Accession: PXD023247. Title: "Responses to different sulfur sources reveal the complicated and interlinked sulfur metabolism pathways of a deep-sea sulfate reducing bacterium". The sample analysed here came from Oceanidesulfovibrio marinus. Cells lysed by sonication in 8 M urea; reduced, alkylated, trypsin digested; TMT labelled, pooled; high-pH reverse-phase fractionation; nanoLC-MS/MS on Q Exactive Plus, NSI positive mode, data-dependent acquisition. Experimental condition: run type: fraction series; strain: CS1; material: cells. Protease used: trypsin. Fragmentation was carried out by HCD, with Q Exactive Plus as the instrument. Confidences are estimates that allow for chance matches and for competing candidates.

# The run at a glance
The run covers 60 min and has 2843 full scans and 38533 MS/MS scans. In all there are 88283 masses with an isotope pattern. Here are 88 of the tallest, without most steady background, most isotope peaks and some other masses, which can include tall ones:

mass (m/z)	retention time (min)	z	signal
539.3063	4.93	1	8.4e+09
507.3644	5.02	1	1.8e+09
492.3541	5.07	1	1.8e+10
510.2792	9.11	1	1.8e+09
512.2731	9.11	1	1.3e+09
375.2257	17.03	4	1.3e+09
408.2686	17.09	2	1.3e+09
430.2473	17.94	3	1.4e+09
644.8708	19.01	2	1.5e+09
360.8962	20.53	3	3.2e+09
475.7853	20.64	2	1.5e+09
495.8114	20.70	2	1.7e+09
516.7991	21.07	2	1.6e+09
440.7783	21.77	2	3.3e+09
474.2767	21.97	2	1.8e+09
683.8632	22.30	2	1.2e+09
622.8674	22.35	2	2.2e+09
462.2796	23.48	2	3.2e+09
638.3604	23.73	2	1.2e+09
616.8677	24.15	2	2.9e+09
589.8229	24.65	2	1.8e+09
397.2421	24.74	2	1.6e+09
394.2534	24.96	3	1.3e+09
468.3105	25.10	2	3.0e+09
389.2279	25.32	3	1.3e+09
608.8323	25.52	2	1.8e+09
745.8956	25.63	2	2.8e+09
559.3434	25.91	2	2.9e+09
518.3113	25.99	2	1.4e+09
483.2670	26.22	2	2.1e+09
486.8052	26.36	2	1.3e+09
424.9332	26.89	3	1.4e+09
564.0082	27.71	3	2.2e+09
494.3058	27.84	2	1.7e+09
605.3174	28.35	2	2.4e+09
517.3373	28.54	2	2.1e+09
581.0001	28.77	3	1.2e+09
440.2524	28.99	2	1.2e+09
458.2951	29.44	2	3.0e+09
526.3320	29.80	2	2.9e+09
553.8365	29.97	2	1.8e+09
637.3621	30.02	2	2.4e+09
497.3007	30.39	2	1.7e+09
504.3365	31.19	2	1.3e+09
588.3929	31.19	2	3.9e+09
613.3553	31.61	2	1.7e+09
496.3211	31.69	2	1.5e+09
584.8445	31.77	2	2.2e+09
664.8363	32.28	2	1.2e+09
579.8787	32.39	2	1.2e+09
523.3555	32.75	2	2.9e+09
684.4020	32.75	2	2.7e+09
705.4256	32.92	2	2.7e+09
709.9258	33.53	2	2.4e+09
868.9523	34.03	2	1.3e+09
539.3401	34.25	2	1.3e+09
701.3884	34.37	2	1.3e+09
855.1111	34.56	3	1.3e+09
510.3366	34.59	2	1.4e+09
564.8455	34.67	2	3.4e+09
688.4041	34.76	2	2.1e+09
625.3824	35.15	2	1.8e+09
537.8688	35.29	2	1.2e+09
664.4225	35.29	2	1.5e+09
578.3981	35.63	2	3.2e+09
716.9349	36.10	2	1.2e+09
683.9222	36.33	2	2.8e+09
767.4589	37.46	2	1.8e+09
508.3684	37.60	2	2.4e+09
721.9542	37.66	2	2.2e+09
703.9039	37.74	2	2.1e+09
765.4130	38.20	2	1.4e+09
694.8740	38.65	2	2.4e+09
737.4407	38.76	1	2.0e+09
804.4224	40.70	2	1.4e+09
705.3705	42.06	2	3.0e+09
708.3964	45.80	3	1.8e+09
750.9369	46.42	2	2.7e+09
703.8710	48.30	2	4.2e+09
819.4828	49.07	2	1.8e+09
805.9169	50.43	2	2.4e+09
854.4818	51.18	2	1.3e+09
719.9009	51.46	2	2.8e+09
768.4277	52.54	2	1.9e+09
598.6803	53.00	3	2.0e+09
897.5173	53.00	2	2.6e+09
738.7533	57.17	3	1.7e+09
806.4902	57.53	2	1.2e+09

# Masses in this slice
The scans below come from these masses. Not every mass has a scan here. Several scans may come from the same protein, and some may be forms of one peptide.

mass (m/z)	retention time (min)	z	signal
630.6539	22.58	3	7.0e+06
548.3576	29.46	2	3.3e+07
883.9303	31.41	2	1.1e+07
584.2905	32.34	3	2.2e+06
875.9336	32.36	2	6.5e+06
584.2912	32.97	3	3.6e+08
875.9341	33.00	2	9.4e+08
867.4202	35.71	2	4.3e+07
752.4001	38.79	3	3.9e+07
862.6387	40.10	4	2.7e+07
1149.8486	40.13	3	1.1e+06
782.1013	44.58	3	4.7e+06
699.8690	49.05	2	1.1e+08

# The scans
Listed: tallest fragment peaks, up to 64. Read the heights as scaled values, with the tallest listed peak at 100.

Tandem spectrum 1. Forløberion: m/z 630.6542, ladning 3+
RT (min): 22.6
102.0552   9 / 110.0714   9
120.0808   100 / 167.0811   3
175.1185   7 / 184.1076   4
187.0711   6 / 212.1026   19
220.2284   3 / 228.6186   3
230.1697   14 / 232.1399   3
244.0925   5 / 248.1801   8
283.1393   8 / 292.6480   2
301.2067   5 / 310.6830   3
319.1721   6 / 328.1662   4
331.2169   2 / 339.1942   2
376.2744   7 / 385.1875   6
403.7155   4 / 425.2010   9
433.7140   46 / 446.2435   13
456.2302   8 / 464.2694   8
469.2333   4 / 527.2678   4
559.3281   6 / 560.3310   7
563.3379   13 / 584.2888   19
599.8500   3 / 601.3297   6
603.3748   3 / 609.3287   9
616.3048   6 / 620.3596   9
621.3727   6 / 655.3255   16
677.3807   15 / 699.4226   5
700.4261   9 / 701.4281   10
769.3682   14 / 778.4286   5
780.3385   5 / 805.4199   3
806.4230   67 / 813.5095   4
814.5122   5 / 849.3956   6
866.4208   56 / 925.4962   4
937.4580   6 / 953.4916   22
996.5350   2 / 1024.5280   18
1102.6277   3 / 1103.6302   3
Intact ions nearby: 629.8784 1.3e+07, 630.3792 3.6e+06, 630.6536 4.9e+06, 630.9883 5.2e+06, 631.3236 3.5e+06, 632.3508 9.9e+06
Potential peptides:
#1 [TMT6plex]-AYVGGEFAPNAGAHSGR	0.99
Ion assignments:
mz,ion
175.1185,y(1)
232.1399,y(2)
319.1721,y(3)
456.2302,y(4)
228.6186,y(4)^2
527.2678,y(5)
584.2888,y(6)
292.6480,y(6)^2
655.3255,y(7)
328.1662,y(7)^2
769.3682,y(8)
385.1875,y(8)^2
866.4208,y(9)
433.7140,y(9)^2
937.4580,y(10)
469.2333,y(10)^2
301.2067,b(1)
464.2694,b(2)
563.3379,b(3)
620.3596,b(4)
677.3807,b(5)
806.4230,b(6)
953.4916,b(7)
1024.5280,b(8)
849.3956,y(9)-NH3
425.2010,y(9)-NH3^2
778.4286,a(6)
925.4962,a(7)
996.5350,a(8)
184.1076,int(PN-CO)
187.0711,int(GE)
212.1026,int(PN)
244.0925,int(GGE)
283.1393,int(APN)
102.0552,E immonium
110.0714,H immonium
120.0808,F immonium
230.1697,cleaved tag

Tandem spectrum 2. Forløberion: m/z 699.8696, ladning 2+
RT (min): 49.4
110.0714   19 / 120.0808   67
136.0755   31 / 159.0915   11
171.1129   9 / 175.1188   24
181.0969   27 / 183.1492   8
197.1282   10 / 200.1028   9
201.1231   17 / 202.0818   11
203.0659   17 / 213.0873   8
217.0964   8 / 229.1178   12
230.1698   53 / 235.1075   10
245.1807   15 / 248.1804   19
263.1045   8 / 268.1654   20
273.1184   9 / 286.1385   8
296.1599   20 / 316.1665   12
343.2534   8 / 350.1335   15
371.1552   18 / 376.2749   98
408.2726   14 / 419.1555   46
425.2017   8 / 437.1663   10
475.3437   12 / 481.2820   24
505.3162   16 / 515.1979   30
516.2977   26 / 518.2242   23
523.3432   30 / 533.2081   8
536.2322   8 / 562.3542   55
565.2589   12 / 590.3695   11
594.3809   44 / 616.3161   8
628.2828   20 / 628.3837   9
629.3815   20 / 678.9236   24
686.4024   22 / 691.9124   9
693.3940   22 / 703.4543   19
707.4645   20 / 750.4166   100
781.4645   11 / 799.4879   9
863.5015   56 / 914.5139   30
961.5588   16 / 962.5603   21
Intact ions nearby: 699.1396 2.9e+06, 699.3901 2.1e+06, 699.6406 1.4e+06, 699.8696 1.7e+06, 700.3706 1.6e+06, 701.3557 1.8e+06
Potential peptides:
#1 SDFSVIGMWK[TMT6plex]	0.99
Ion assignments:
mz,ion
376.2749,y(1)
562.3542,y(2)
693.3940,y(3)
750.4166,y(4)
863.5015,y(5)
962.5603,y(6)
203.0659,b(2)
350.1335,b(3)
437.1663,b(4)
536.2322,b(5)
516.2977,y(7)-H2O^2
419.1555,b(4)-H2O
518.2242,b(5)-H2O
171.1129,int(IG)
217.0964,int(FS-H2O)
235.1075,int(FS)
263.1045,int(DF)
120.0808,F immonium
159.0915,W immonium
230.1698,cleaved tag

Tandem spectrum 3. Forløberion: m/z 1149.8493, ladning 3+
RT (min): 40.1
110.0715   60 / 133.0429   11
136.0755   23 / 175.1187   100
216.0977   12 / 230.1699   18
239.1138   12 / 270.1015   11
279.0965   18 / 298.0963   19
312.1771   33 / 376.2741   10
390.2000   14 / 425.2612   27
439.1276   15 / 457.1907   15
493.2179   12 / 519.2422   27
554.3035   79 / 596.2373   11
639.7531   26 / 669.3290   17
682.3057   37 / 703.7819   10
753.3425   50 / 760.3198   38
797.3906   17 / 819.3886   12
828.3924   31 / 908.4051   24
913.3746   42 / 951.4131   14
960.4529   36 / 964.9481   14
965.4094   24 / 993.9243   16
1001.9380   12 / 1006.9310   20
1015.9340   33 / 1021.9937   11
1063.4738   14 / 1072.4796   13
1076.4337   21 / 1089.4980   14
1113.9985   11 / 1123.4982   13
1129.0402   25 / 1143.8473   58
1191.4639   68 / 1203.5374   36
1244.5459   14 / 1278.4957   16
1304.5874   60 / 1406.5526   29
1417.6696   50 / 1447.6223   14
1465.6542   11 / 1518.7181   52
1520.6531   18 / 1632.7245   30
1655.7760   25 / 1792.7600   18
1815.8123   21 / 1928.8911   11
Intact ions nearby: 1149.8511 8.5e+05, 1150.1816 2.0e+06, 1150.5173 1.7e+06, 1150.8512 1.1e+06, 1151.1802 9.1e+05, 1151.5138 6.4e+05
Potential peptides:
#1 [TMT6plex]-C[Carbamidomethyl]EYAC[Carbamidomethyl]YDSQLLC[Carbamidomethyl]HTLTNEYQDELHR	0.99
Ion assignments:
mz,ion
175.1187,y(1)
312.1771,y(2)
425.2612,y(3)
554.3035,y(4)
669.3290,y(5)
797.3906,y(6)
960.4529,y(7)
1089.4980,y(8)
1203.5374,y(9)
1304.5874,y(10)
1417.6696,y(11)
1518.7181,y(12)
1655.7760,y(13)
828.3924,y(13)^2
1815.8123,y(14)
908.4051,y(14)^2
1928.8911,y(15)
964.9481,y(15)^2
1129.0402,y(18)^2
390.2000,b(1)
519.2422,b(2)
682.3057,b(3)
753.3425,b(4)
913.3746,b(5)
1076.4337,b(6)
1191.4639,b(7)
1278.4957,b(8)
1406.5526,b(9)
1632.7245,b(11)
1792.7600,b(12)
965.4094,b(13)^2
1015.9340,b(14)^2
1072.4796,b(15)^2
1244.5459,b(18)^2
1447.6223,b(21)^2
819.3886,y(13)-H2O^2
1520.6531,y(24)-H2O^2
1006.9310,b(14)-H2O^2
1063.4738,b(15)-H2O^2
1113.9985,b(16)-H2O^2
1143.8473,parent-H2O^3
216.0977,int(SQ)
239.1138,int(HT)
270.1015,int(C[Carbamidomethyl]H-CO)
279.0965,int(YD)
298.0963,int(C[Carbamidomethyl]H)
439.1276,int(C[Carbamidomethyl]YD)
110.0715,H immonium
133.0429,C(cam) immonium
136.0755,Y immonium
230.1699,cleaved tag

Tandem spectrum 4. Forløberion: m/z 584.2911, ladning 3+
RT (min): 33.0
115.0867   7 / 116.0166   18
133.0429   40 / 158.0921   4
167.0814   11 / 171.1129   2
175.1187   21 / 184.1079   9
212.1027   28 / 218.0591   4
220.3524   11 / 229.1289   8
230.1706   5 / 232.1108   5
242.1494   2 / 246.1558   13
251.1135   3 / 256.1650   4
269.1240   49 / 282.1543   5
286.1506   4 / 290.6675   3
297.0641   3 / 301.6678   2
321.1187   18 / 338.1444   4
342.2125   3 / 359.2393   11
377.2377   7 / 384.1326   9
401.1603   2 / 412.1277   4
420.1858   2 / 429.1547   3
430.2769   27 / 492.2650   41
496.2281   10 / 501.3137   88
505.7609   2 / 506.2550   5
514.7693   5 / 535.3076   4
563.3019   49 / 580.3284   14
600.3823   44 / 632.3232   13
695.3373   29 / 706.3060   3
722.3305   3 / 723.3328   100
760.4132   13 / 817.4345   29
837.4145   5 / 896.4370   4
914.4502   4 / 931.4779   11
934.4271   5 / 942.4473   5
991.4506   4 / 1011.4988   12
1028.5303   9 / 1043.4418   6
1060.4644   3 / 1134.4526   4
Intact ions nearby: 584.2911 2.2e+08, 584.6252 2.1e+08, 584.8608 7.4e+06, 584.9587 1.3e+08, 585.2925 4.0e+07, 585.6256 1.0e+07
Potential peptides:
#1 [TMT6plex]-FDAC[Carbamidomethyl]PNGC[Carbamidomethyl]VAAIAR	0.99
Ion assignments:
mz,ion
175.1187,y(1)
246.1558,y(2)
359.2393,y(3)
430.2769,y(4)
501.3137,y(5)
600.3823,y(6)
760.4132,y(7)
817.4345,y(8)
931.4779,y(9)
1028.5303,y(10)
514.7693,y(10)^2
377.2377,b(1)
492.2650,b(2)
563.3019,b(3)
723.3328,b(4)
934.4271,b(6)
991.4506,b(7)
158.0921,y(1)-NH3
229.1289,y(2)-NH3
342.2125,y(3)-NH3
914.4502,y(9)-NH3
1011.4988,y(10)-NH3
506.2550,y(10)-NH3^2
1134.4526,b(8)-NH3
535.3076,a(3)
695.3373,a(4)
171.1129,int(VA)
184.1079,int(PN-CO)
212.1027,int(PN)
218.0591,int(GC[Carbamidomethyl])
242.1494,int(VAA)
256.1650,int(AAI)
269.1240,int(PNG)
429.1547,int(C[Carbamidomethyl]PNG)
133.0429,C(cam) immonium
230.1706,cleaved tag

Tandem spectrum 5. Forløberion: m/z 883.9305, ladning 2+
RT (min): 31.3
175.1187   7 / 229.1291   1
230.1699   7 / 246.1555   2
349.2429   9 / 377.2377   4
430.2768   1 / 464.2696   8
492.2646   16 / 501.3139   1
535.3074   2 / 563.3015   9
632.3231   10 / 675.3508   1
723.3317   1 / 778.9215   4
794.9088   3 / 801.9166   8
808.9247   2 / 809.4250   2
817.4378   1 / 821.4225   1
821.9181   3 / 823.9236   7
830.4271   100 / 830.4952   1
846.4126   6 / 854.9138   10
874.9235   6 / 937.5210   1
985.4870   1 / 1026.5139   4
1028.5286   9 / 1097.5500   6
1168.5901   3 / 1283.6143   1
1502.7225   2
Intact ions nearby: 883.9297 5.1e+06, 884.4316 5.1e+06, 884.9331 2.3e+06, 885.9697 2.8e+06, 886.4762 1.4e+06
Compared with scan 4, the neutral mass is about 15.99 Da heavier. Shared peaks include that scan's b(2), b(3), b(4), y(1), y(2), y(4), y(5) and y(8).
Potential peptides:
#1 [TMT6plex]-FDAC[Carbamidomethyl]P[Oxidation]NGC[Carbamidomethyl]VAAIAR	0.75
Ion assignments:
mz,ion
175.1187,y(1)
246.1555,y(2)
430.2768,y(4)
501.3139,y(5)
817.4378,y(8)
377.2377,b(1)
492.2646,b(2)
563.3015,b(3)
723.3317,b(4)
229.1291,y(2)-NH3
349.2429,a(1)
464.2696,a(2)
535.3074,a(3)
874.9235,parent-H2O^2
230.1699,cleaved tag

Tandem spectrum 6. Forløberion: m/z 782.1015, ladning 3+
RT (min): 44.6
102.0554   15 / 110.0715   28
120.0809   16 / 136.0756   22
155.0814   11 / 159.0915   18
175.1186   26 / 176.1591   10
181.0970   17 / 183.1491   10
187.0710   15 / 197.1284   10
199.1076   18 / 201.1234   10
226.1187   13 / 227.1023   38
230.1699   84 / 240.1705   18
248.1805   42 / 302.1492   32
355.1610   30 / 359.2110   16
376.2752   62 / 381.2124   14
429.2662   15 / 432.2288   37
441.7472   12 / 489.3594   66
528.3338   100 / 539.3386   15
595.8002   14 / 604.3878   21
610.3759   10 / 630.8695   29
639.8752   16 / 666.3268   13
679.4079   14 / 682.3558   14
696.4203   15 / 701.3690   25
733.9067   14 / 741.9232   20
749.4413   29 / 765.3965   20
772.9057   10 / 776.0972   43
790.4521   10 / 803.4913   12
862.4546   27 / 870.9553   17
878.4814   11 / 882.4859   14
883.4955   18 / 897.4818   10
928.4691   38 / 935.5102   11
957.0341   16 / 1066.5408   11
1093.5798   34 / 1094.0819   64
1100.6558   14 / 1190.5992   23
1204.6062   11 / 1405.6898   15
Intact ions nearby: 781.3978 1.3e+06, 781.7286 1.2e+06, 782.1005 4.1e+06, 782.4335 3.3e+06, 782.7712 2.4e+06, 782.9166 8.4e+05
Potential peptides:
#1 [TMT6plex]-SDFSVIGM[Oxidation]WK[TMT6plex]DDIK[TMT6plex]	0.85
#2 [TMT6plex]-SDFSVIGMW[Oxidation]K[TMT6plex]DDIK[TMT6plex]	0.15
Ion assignments (top candidate):
mz,ion
376.2752,y(1)
489.3594,y(2)
604.3878,y(3)
733.9067,y(8)^2
790.4521,y(9)^2
883.4955,y(11)^2
957.0341,y(12)^2
432.2288,b(2)
666.3268,b(4)
765.3965,b(5)
878.4814,b(6)
935.5102,b(7)
870.9553,b(11)^2
928.4691,b(12)^2
776.0972,parent-H2O^3
120.0809,F immonium
159.0915,W immonium
230.1699,cleaved tag

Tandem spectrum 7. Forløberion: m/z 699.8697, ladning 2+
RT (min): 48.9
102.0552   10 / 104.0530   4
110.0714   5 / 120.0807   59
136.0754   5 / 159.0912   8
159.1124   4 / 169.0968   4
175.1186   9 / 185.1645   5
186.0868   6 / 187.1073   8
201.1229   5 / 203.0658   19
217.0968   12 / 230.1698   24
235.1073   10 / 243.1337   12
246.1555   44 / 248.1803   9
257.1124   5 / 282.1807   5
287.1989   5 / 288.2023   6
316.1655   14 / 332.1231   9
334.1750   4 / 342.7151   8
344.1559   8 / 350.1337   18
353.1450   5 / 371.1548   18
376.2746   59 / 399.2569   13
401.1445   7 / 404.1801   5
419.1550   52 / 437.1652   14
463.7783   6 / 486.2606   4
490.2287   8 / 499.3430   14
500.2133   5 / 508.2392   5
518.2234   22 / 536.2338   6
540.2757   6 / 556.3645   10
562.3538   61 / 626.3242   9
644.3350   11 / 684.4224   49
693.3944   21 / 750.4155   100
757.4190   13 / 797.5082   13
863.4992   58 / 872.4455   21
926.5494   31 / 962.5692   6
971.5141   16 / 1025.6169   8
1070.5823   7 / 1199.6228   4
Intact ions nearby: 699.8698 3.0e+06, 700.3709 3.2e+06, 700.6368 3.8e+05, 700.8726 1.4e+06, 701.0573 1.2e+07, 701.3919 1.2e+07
The same precursor as scan 2. Recurring here: scan 2's b(4), b(5), y(1), y(2), y(3), y(4), y(5) and y(6).
Potential peptides:
#1 SDFSVIGMWK[TMT6plex]	0.99
Ion assignments:
mz,ion
376.2746,y(1)
562.3538,y(2)
693.3944,y(3)
750.4155,y(4)
863.4992,y(5)
962.5692,y(6)
203.0658,b(2)
350.1337,b(3)
437.1652,b(4)
536.2338,b(5)
332.1231,b(3)-H2O
419.1550,b(4)-H2O
518.2234,b(5)-H2O
508.2392,a(5)
159.1124,int(SV-CO)
169.0968,int(SV-H2O)
187.1073,int(SV)
217.0968,int(FS-H2O)
235.1073,int(FS)
316.1655,int(FSV-H2O)
334.1750,int(FSV)
104.0530,M immonium
120.0807,F immonium
159.0912,W immonium
230.1698,cleaved tag

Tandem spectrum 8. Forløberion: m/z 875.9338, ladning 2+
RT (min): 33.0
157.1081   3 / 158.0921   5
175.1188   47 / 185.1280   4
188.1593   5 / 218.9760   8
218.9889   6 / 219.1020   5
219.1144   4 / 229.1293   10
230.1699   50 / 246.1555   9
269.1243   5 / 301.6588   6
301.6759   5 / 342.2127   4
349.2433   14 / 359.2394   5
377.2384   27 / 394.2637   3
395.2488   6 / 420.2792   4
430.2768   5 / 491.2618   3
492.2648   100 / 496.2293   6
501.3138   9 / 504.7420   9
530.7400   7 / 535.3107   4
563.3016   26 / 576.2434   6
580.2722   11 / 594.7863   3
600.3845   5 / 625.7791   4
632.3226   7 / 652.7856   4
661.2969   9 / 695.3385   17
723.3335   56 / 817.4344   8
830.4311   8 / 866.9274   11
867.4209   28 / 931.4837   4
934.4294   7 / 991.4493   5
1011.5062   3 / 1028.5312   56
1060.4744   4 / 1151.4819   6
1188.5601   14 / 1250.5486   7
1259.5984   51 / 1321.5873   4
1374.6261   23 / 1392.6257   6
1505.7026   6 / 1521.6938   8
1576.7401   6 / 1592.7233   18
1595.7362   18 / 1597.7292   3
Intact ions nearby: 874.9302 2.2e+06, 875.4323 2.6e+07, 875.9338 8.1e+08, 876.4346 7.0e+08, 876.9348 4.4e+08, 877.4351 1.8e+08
The same neutral mass as scan 4, in a different charge state and at about the same time. Shared peaks include scan 4's y(2), y(3), y(4), y(5), y(6), y(8), y(9) and y(10).
Potential peptides:
#1 [TMT6plex]-FDAC[Carbamidomethyl]PNGC[Carbamidomethyl]VAAIAR	0.99
Ion assignments:
mz,ion
175.1188,y(1)
246.1555,y(2)
359.2394,y(3)
430.2768,y(4)
501.3138,y(5)
600.3845,y(6)
817.4344,y(8)
931.4837,y(9)
1028.5312,y(10)
1188.5601,y(11)
594.7863,y(11)^2
1259.5984,y(12)
1374.6261,y(13)
377.2384,b(1)
492.2648,b(2)
563.3016,b(3)
723.3335,b(4)
934.4294,b(6)
991.4493,b(7)
1151.4819,b(8)
1250.5486,b(9)
1321.5873,b(10)
1392.6257,b(11)
1505.7026,b(12)
1576.7401,b(13)
157.1081,y(1)-H2O
158.0921,y(1)-NH3
229.1293,y(2)-NH3
342.2127,y(3)-NH3
1011.5062,y(10)-NH3
349.2433,a(1)
535.3107,a(3)
695.3385,a(4)
866.9274,parent-H2O^2
867.4209,parent-NH3^2
185.1280,int(AI)
269.1243,int(PNG)
230.1699,cleaved tag

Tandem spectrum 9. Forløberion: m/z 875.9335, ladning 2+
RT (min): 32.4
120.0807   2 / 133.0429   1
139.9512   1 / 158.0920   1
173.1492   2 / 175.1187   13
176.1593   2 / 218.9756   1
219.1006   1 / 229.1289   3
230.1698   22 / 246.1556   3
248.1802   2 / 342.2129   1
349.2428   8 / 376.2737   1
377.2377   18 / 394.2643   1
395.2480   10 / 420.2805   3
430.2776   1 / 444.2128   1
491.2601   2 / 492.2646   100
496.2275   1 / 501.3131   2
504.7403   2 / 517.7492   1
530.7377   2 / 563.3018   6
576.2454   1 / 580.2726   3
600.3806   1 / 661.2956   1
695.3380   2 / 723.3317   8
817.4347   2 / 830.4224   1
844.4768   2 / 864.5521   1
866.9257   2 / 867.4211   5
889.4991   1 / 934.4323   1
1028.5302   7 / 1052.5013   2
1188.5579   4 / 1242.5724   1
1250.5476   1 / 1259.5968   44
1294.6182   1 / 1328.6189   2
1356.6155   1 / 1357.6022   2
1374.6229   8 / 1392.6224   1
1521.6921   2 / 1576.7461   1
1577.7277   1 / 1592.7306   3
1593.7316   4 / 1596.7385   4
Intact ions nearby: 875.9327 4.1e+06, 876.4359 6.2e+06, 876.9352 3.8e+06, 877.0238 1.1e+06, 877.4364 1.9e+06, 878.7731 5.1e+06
The same precursor as scan 8. The peaks in common include that scan's y(4), y(5), y(6), y(8), y(10), y(11), y(12) and y(13).
Potential peptides:
#1 [TMT6plex]-FDAC[Carbamidomethyl]PNGC[Carbamidomethyl]VAAIAR	0.99
Ion assignments:
mz,ion
175.1187,y(1)
246.1556,y(2)
430.2776,y(4)
501.3131,y(5)
600.3806,y(6)
817.4347,y(8)
1028.5302,y(10)
1188.5579,y(11)
1259.5968,y(12)
1374.6229,y(13)
377.2377,b(1)
492.2646,b(2)
563.3018,b(3)
723.3317,b(4)
934.4323,b(6)
1250.5476,b(9)
1392.6224,b(11)
1576.7461,b(13)
158.0920,y(1)-NH3
229.1289,y(2)-NH3
342.2129,y(3)-NH3
1242.5724,y(12)-NH3
1356.6155,y(13)-H2O
1357.6022,y(13)-NH3
349.2428,a(1)
695.3380,a(4)
866.9257,parent-H2O^2
867.4211,parent-NH3^2
120.0807,F immonium
133.0429,C(cam) immonium
230.1698,cleaved tag

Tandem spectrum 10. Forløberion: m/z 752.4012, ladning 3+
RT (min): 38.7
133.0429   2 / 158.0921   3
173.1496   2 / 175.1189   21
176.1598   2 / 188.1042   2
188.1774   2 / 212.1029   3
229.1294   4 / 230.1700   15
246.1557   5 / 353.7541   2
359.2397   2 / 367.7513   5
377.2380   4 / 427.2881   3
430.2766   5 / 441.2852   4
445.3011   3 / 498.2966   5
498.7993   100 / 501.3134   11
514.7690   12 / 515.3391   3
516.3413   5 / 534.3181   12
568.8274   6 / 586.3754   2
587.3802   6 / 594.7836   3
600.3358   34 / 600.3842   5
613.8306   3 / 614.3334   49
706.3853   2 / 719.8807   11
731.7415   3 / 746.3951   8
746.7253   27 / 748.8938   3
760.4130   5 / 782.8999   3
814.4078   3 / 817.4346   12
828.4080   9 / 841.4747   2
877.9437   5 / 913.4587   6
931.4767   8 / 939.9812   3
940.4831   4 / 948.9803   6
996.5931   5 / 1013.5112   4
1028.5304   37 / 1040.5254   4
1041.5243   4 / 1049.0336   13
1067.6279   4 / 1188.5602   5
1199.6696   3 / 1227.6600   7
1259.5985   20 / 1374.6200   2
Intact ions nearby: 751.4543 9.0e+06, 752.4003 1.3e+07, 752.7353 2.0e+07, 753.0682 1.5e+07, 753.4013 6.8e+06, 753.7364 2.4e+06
Against scan 8, the neutral mass is about 504.33 Da heavier. Recurring here: that scan's y(6), y(8), y(9), y(10), y(11), y(11)^2, y(12) and y(13). Moved by the same mass: scan 8's b(2) to 996.5931 (b(4) here), b(3) to 1067.6279 (b(5) here), b(4) to 1227.6600 (b(6) here).
Potential peptides:
#1 [TMT6plex]-FK[TMT6plex]FDAC[Carbamidomethyl]PNGC[Carbamidomethyl]VAAIAR	0.99
Ion assignments:
mz,ion
175.1189,y(1)
246.1557,y(2)
359.2397,y(3)
430.2766,y(4)
501.3134,y(5)
600.3842,y(6)
760.4130,y(7)
817.4346,y(8)
931.4767,y(9)
1028.5304,y(10)
514.7690,y(10)^2
1188.5602,y(11)
594.7836,y(11)^2
1259.5985,y(12)
1374.6200,y(13)
939.9812,y(15)^2
377.2380,b(1)
367.7513,b(2)^2
441.2852,b(3)^2
996.5931,b(4)
498.7993,b(4)^2
1067.6279,b(5)
534.3181,b(5)^2
1227.6600,b(6)
614.3334,b(6)^2
719.8807,b(8)^2
828.4080,b(10)^2
877.9437,b(11)^2
913.4587,b(12)^2
948.9803,b(13)^2
158.0921,y(1)-NH3
229.1294,y(2)-NH3
1199.6696,a(6)
746.3951,parent-H2O^3
746.7253,parent-NH3^3
212.1029,int(PN)
133.0429,C(cam) immonium
230.1700,cleaved tag
940.4831,y(15)^2 M+1

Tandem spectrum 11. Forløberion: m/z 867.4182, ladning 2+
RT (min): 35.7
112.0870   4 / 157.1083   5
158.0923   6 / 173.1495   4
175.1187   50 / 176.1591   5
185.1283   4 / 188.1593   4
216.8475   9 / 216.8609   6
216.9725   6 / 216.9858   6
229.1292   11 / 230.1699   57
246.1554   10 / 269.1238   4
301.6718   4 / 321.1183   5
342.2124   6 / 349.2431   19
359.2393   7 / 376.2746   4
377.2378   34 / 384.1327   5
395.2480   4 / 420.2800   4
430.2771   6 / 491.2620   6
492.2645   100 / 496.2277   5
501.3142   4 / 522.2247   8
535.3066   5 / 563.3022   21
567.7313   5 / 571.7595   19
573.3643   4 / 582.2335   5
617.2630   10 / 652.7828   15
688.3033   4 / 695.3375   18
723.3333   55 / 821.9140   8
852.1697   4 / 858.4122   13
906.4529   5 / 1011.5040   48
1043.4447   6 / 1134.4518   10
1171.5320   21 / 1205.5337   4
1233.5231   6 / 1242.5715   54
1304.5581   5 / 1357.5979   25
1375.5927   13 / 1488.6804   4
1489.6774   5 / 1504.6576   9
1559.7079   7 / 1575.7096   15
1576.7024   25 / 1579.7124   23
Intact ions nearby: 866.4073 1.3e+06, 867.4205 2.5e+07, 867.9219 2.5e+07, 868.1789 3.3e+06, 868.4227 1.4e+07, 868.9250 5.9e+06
Compared with scan 4, this peptide measures about 17.03 Da lighter. The peaks in common include that scan's b(2), b(3), b(4), y(1), y(2), y(3), y(4) and y(5). Moved by the same mass: scan 4's y(10) to 1011.5040.
Potential peptides:
#1 [TMT6plex]-FDAC[Carbamidomethyl]PN[Ammonia-loss]GC[Carbamidomethyl]VAAIAR	0.70
Ion assignments:
mz,ion
175.1187,y(1)
246.1554,y(2)
359.2393,y(3)
430.2771,y(4)
501.3142,y(5)
1011.5040,y(10)
1171.5320,y(11)
1242.5715,y(12)
1357.5979,y(13)
377.2378,b(1)
492.2645,b(2)
563.3022,b(3)
723.3333,b(4)
1134.4518,b(8)
1233.5231,b(9)
1304.5581,b(10)
1375.5927,b(11)
1488.6804,b(12)
1559.7079,b(13)
157.1083,y(1)-H2O
158.0923,y(1)-NH3
229.1292,y(2)-NH3
342.2124,y(3)-NH3
349.2431,a(1)
535.3066,a(3)
695.3375,a(4)
1205.5337,a(9)
858.4122,parent-H2O^2
185.1283,int(AI)
582.2335,int(PN[Ammonia-loss]GC[Carbamidomethyl]VA)
112.0870,R-NH3 immonium
230.1699,cleaved tag
1489.6774,b(12) M+1

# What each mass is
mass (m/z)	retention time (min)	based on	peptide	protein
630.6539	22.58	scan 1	[TMT6plex]-AYVGGEFAPNAGAHSGR	dsrA
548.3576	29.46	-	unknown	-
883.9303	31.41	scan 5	[TMT6plex]-FDAC[Carbamidomethyl]P[Oxidation]NGC[Carbamidomethyl]VAAIAR (uncertain)	dsrA, if the peptide is right
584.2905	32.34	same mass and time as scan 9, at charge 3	[TMT6plex]-FDAC[Carbamidomethyl]PNGC[Carbamidomethyl]VAAIAR	dsrA
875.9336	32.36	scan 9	[TMT6plex]-FDAC[Carbamidomethyl]PNGC[Carbamidomethyl]VAAIAR	dsrA
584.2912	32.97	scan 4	[TMT6plex]-FDAC[Carbamidomethyl]PNGC[Carbamidomethyl]VAAIAR	dsrA
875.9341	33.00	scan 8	[TMT6plex]-FDAC[Carbamidomethyl]PNGC[Carbamidomethyl]VAAIAR	dsrA
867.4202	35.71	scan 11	[TMT6plex]-FDAC[Carbamidomethyl]PN[Ammonia-loss]GC[Carbamidomethyl]VAAIAR (uncertain)	dsrA, if the peptide is right
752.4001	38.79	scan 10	[TMT6plex]-FK[TMT6plex]FDAC[Carbamidomethyl]PNGC[Carbamidomethyl]VAAIAR	dsrA
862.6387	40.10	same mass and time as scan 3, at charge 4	[TMT6plex]-C[Carbamidomethyl]EYAC[Carbamidomethyl]YDSQLLC[Carbamidomethyl]HTLTNEYQDELHR	dsrA
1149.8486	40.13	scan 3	[TMT6plex]-C[Carbamidomethyl]EYAC[Carbamidomethyl]YDSQLLC[Carbamidomethyl]HTLTNEYQDELHR	dsrA
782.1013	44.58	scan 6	[TMT6plex]-SDFSVIGM[Oxidation]WK[TMT6plex]DDIK[TMT6plex] (site uncertain)	dsrA
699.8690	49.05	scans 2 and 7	SDFSVIGMWK[TMT6plex]	dsrA

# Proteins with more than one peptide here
- Scans 1, 2, 3, 4, 6, 7, 8, 9 and 10: 6 peptides of Dissimilatory-type sulfite reductase subunit alpha (dsrA, A0A6P1ZMT0). These scans cover residues 183-207, 216-245 and 253-269 of its 437 residues. Scans 5 and 11 may belong here too.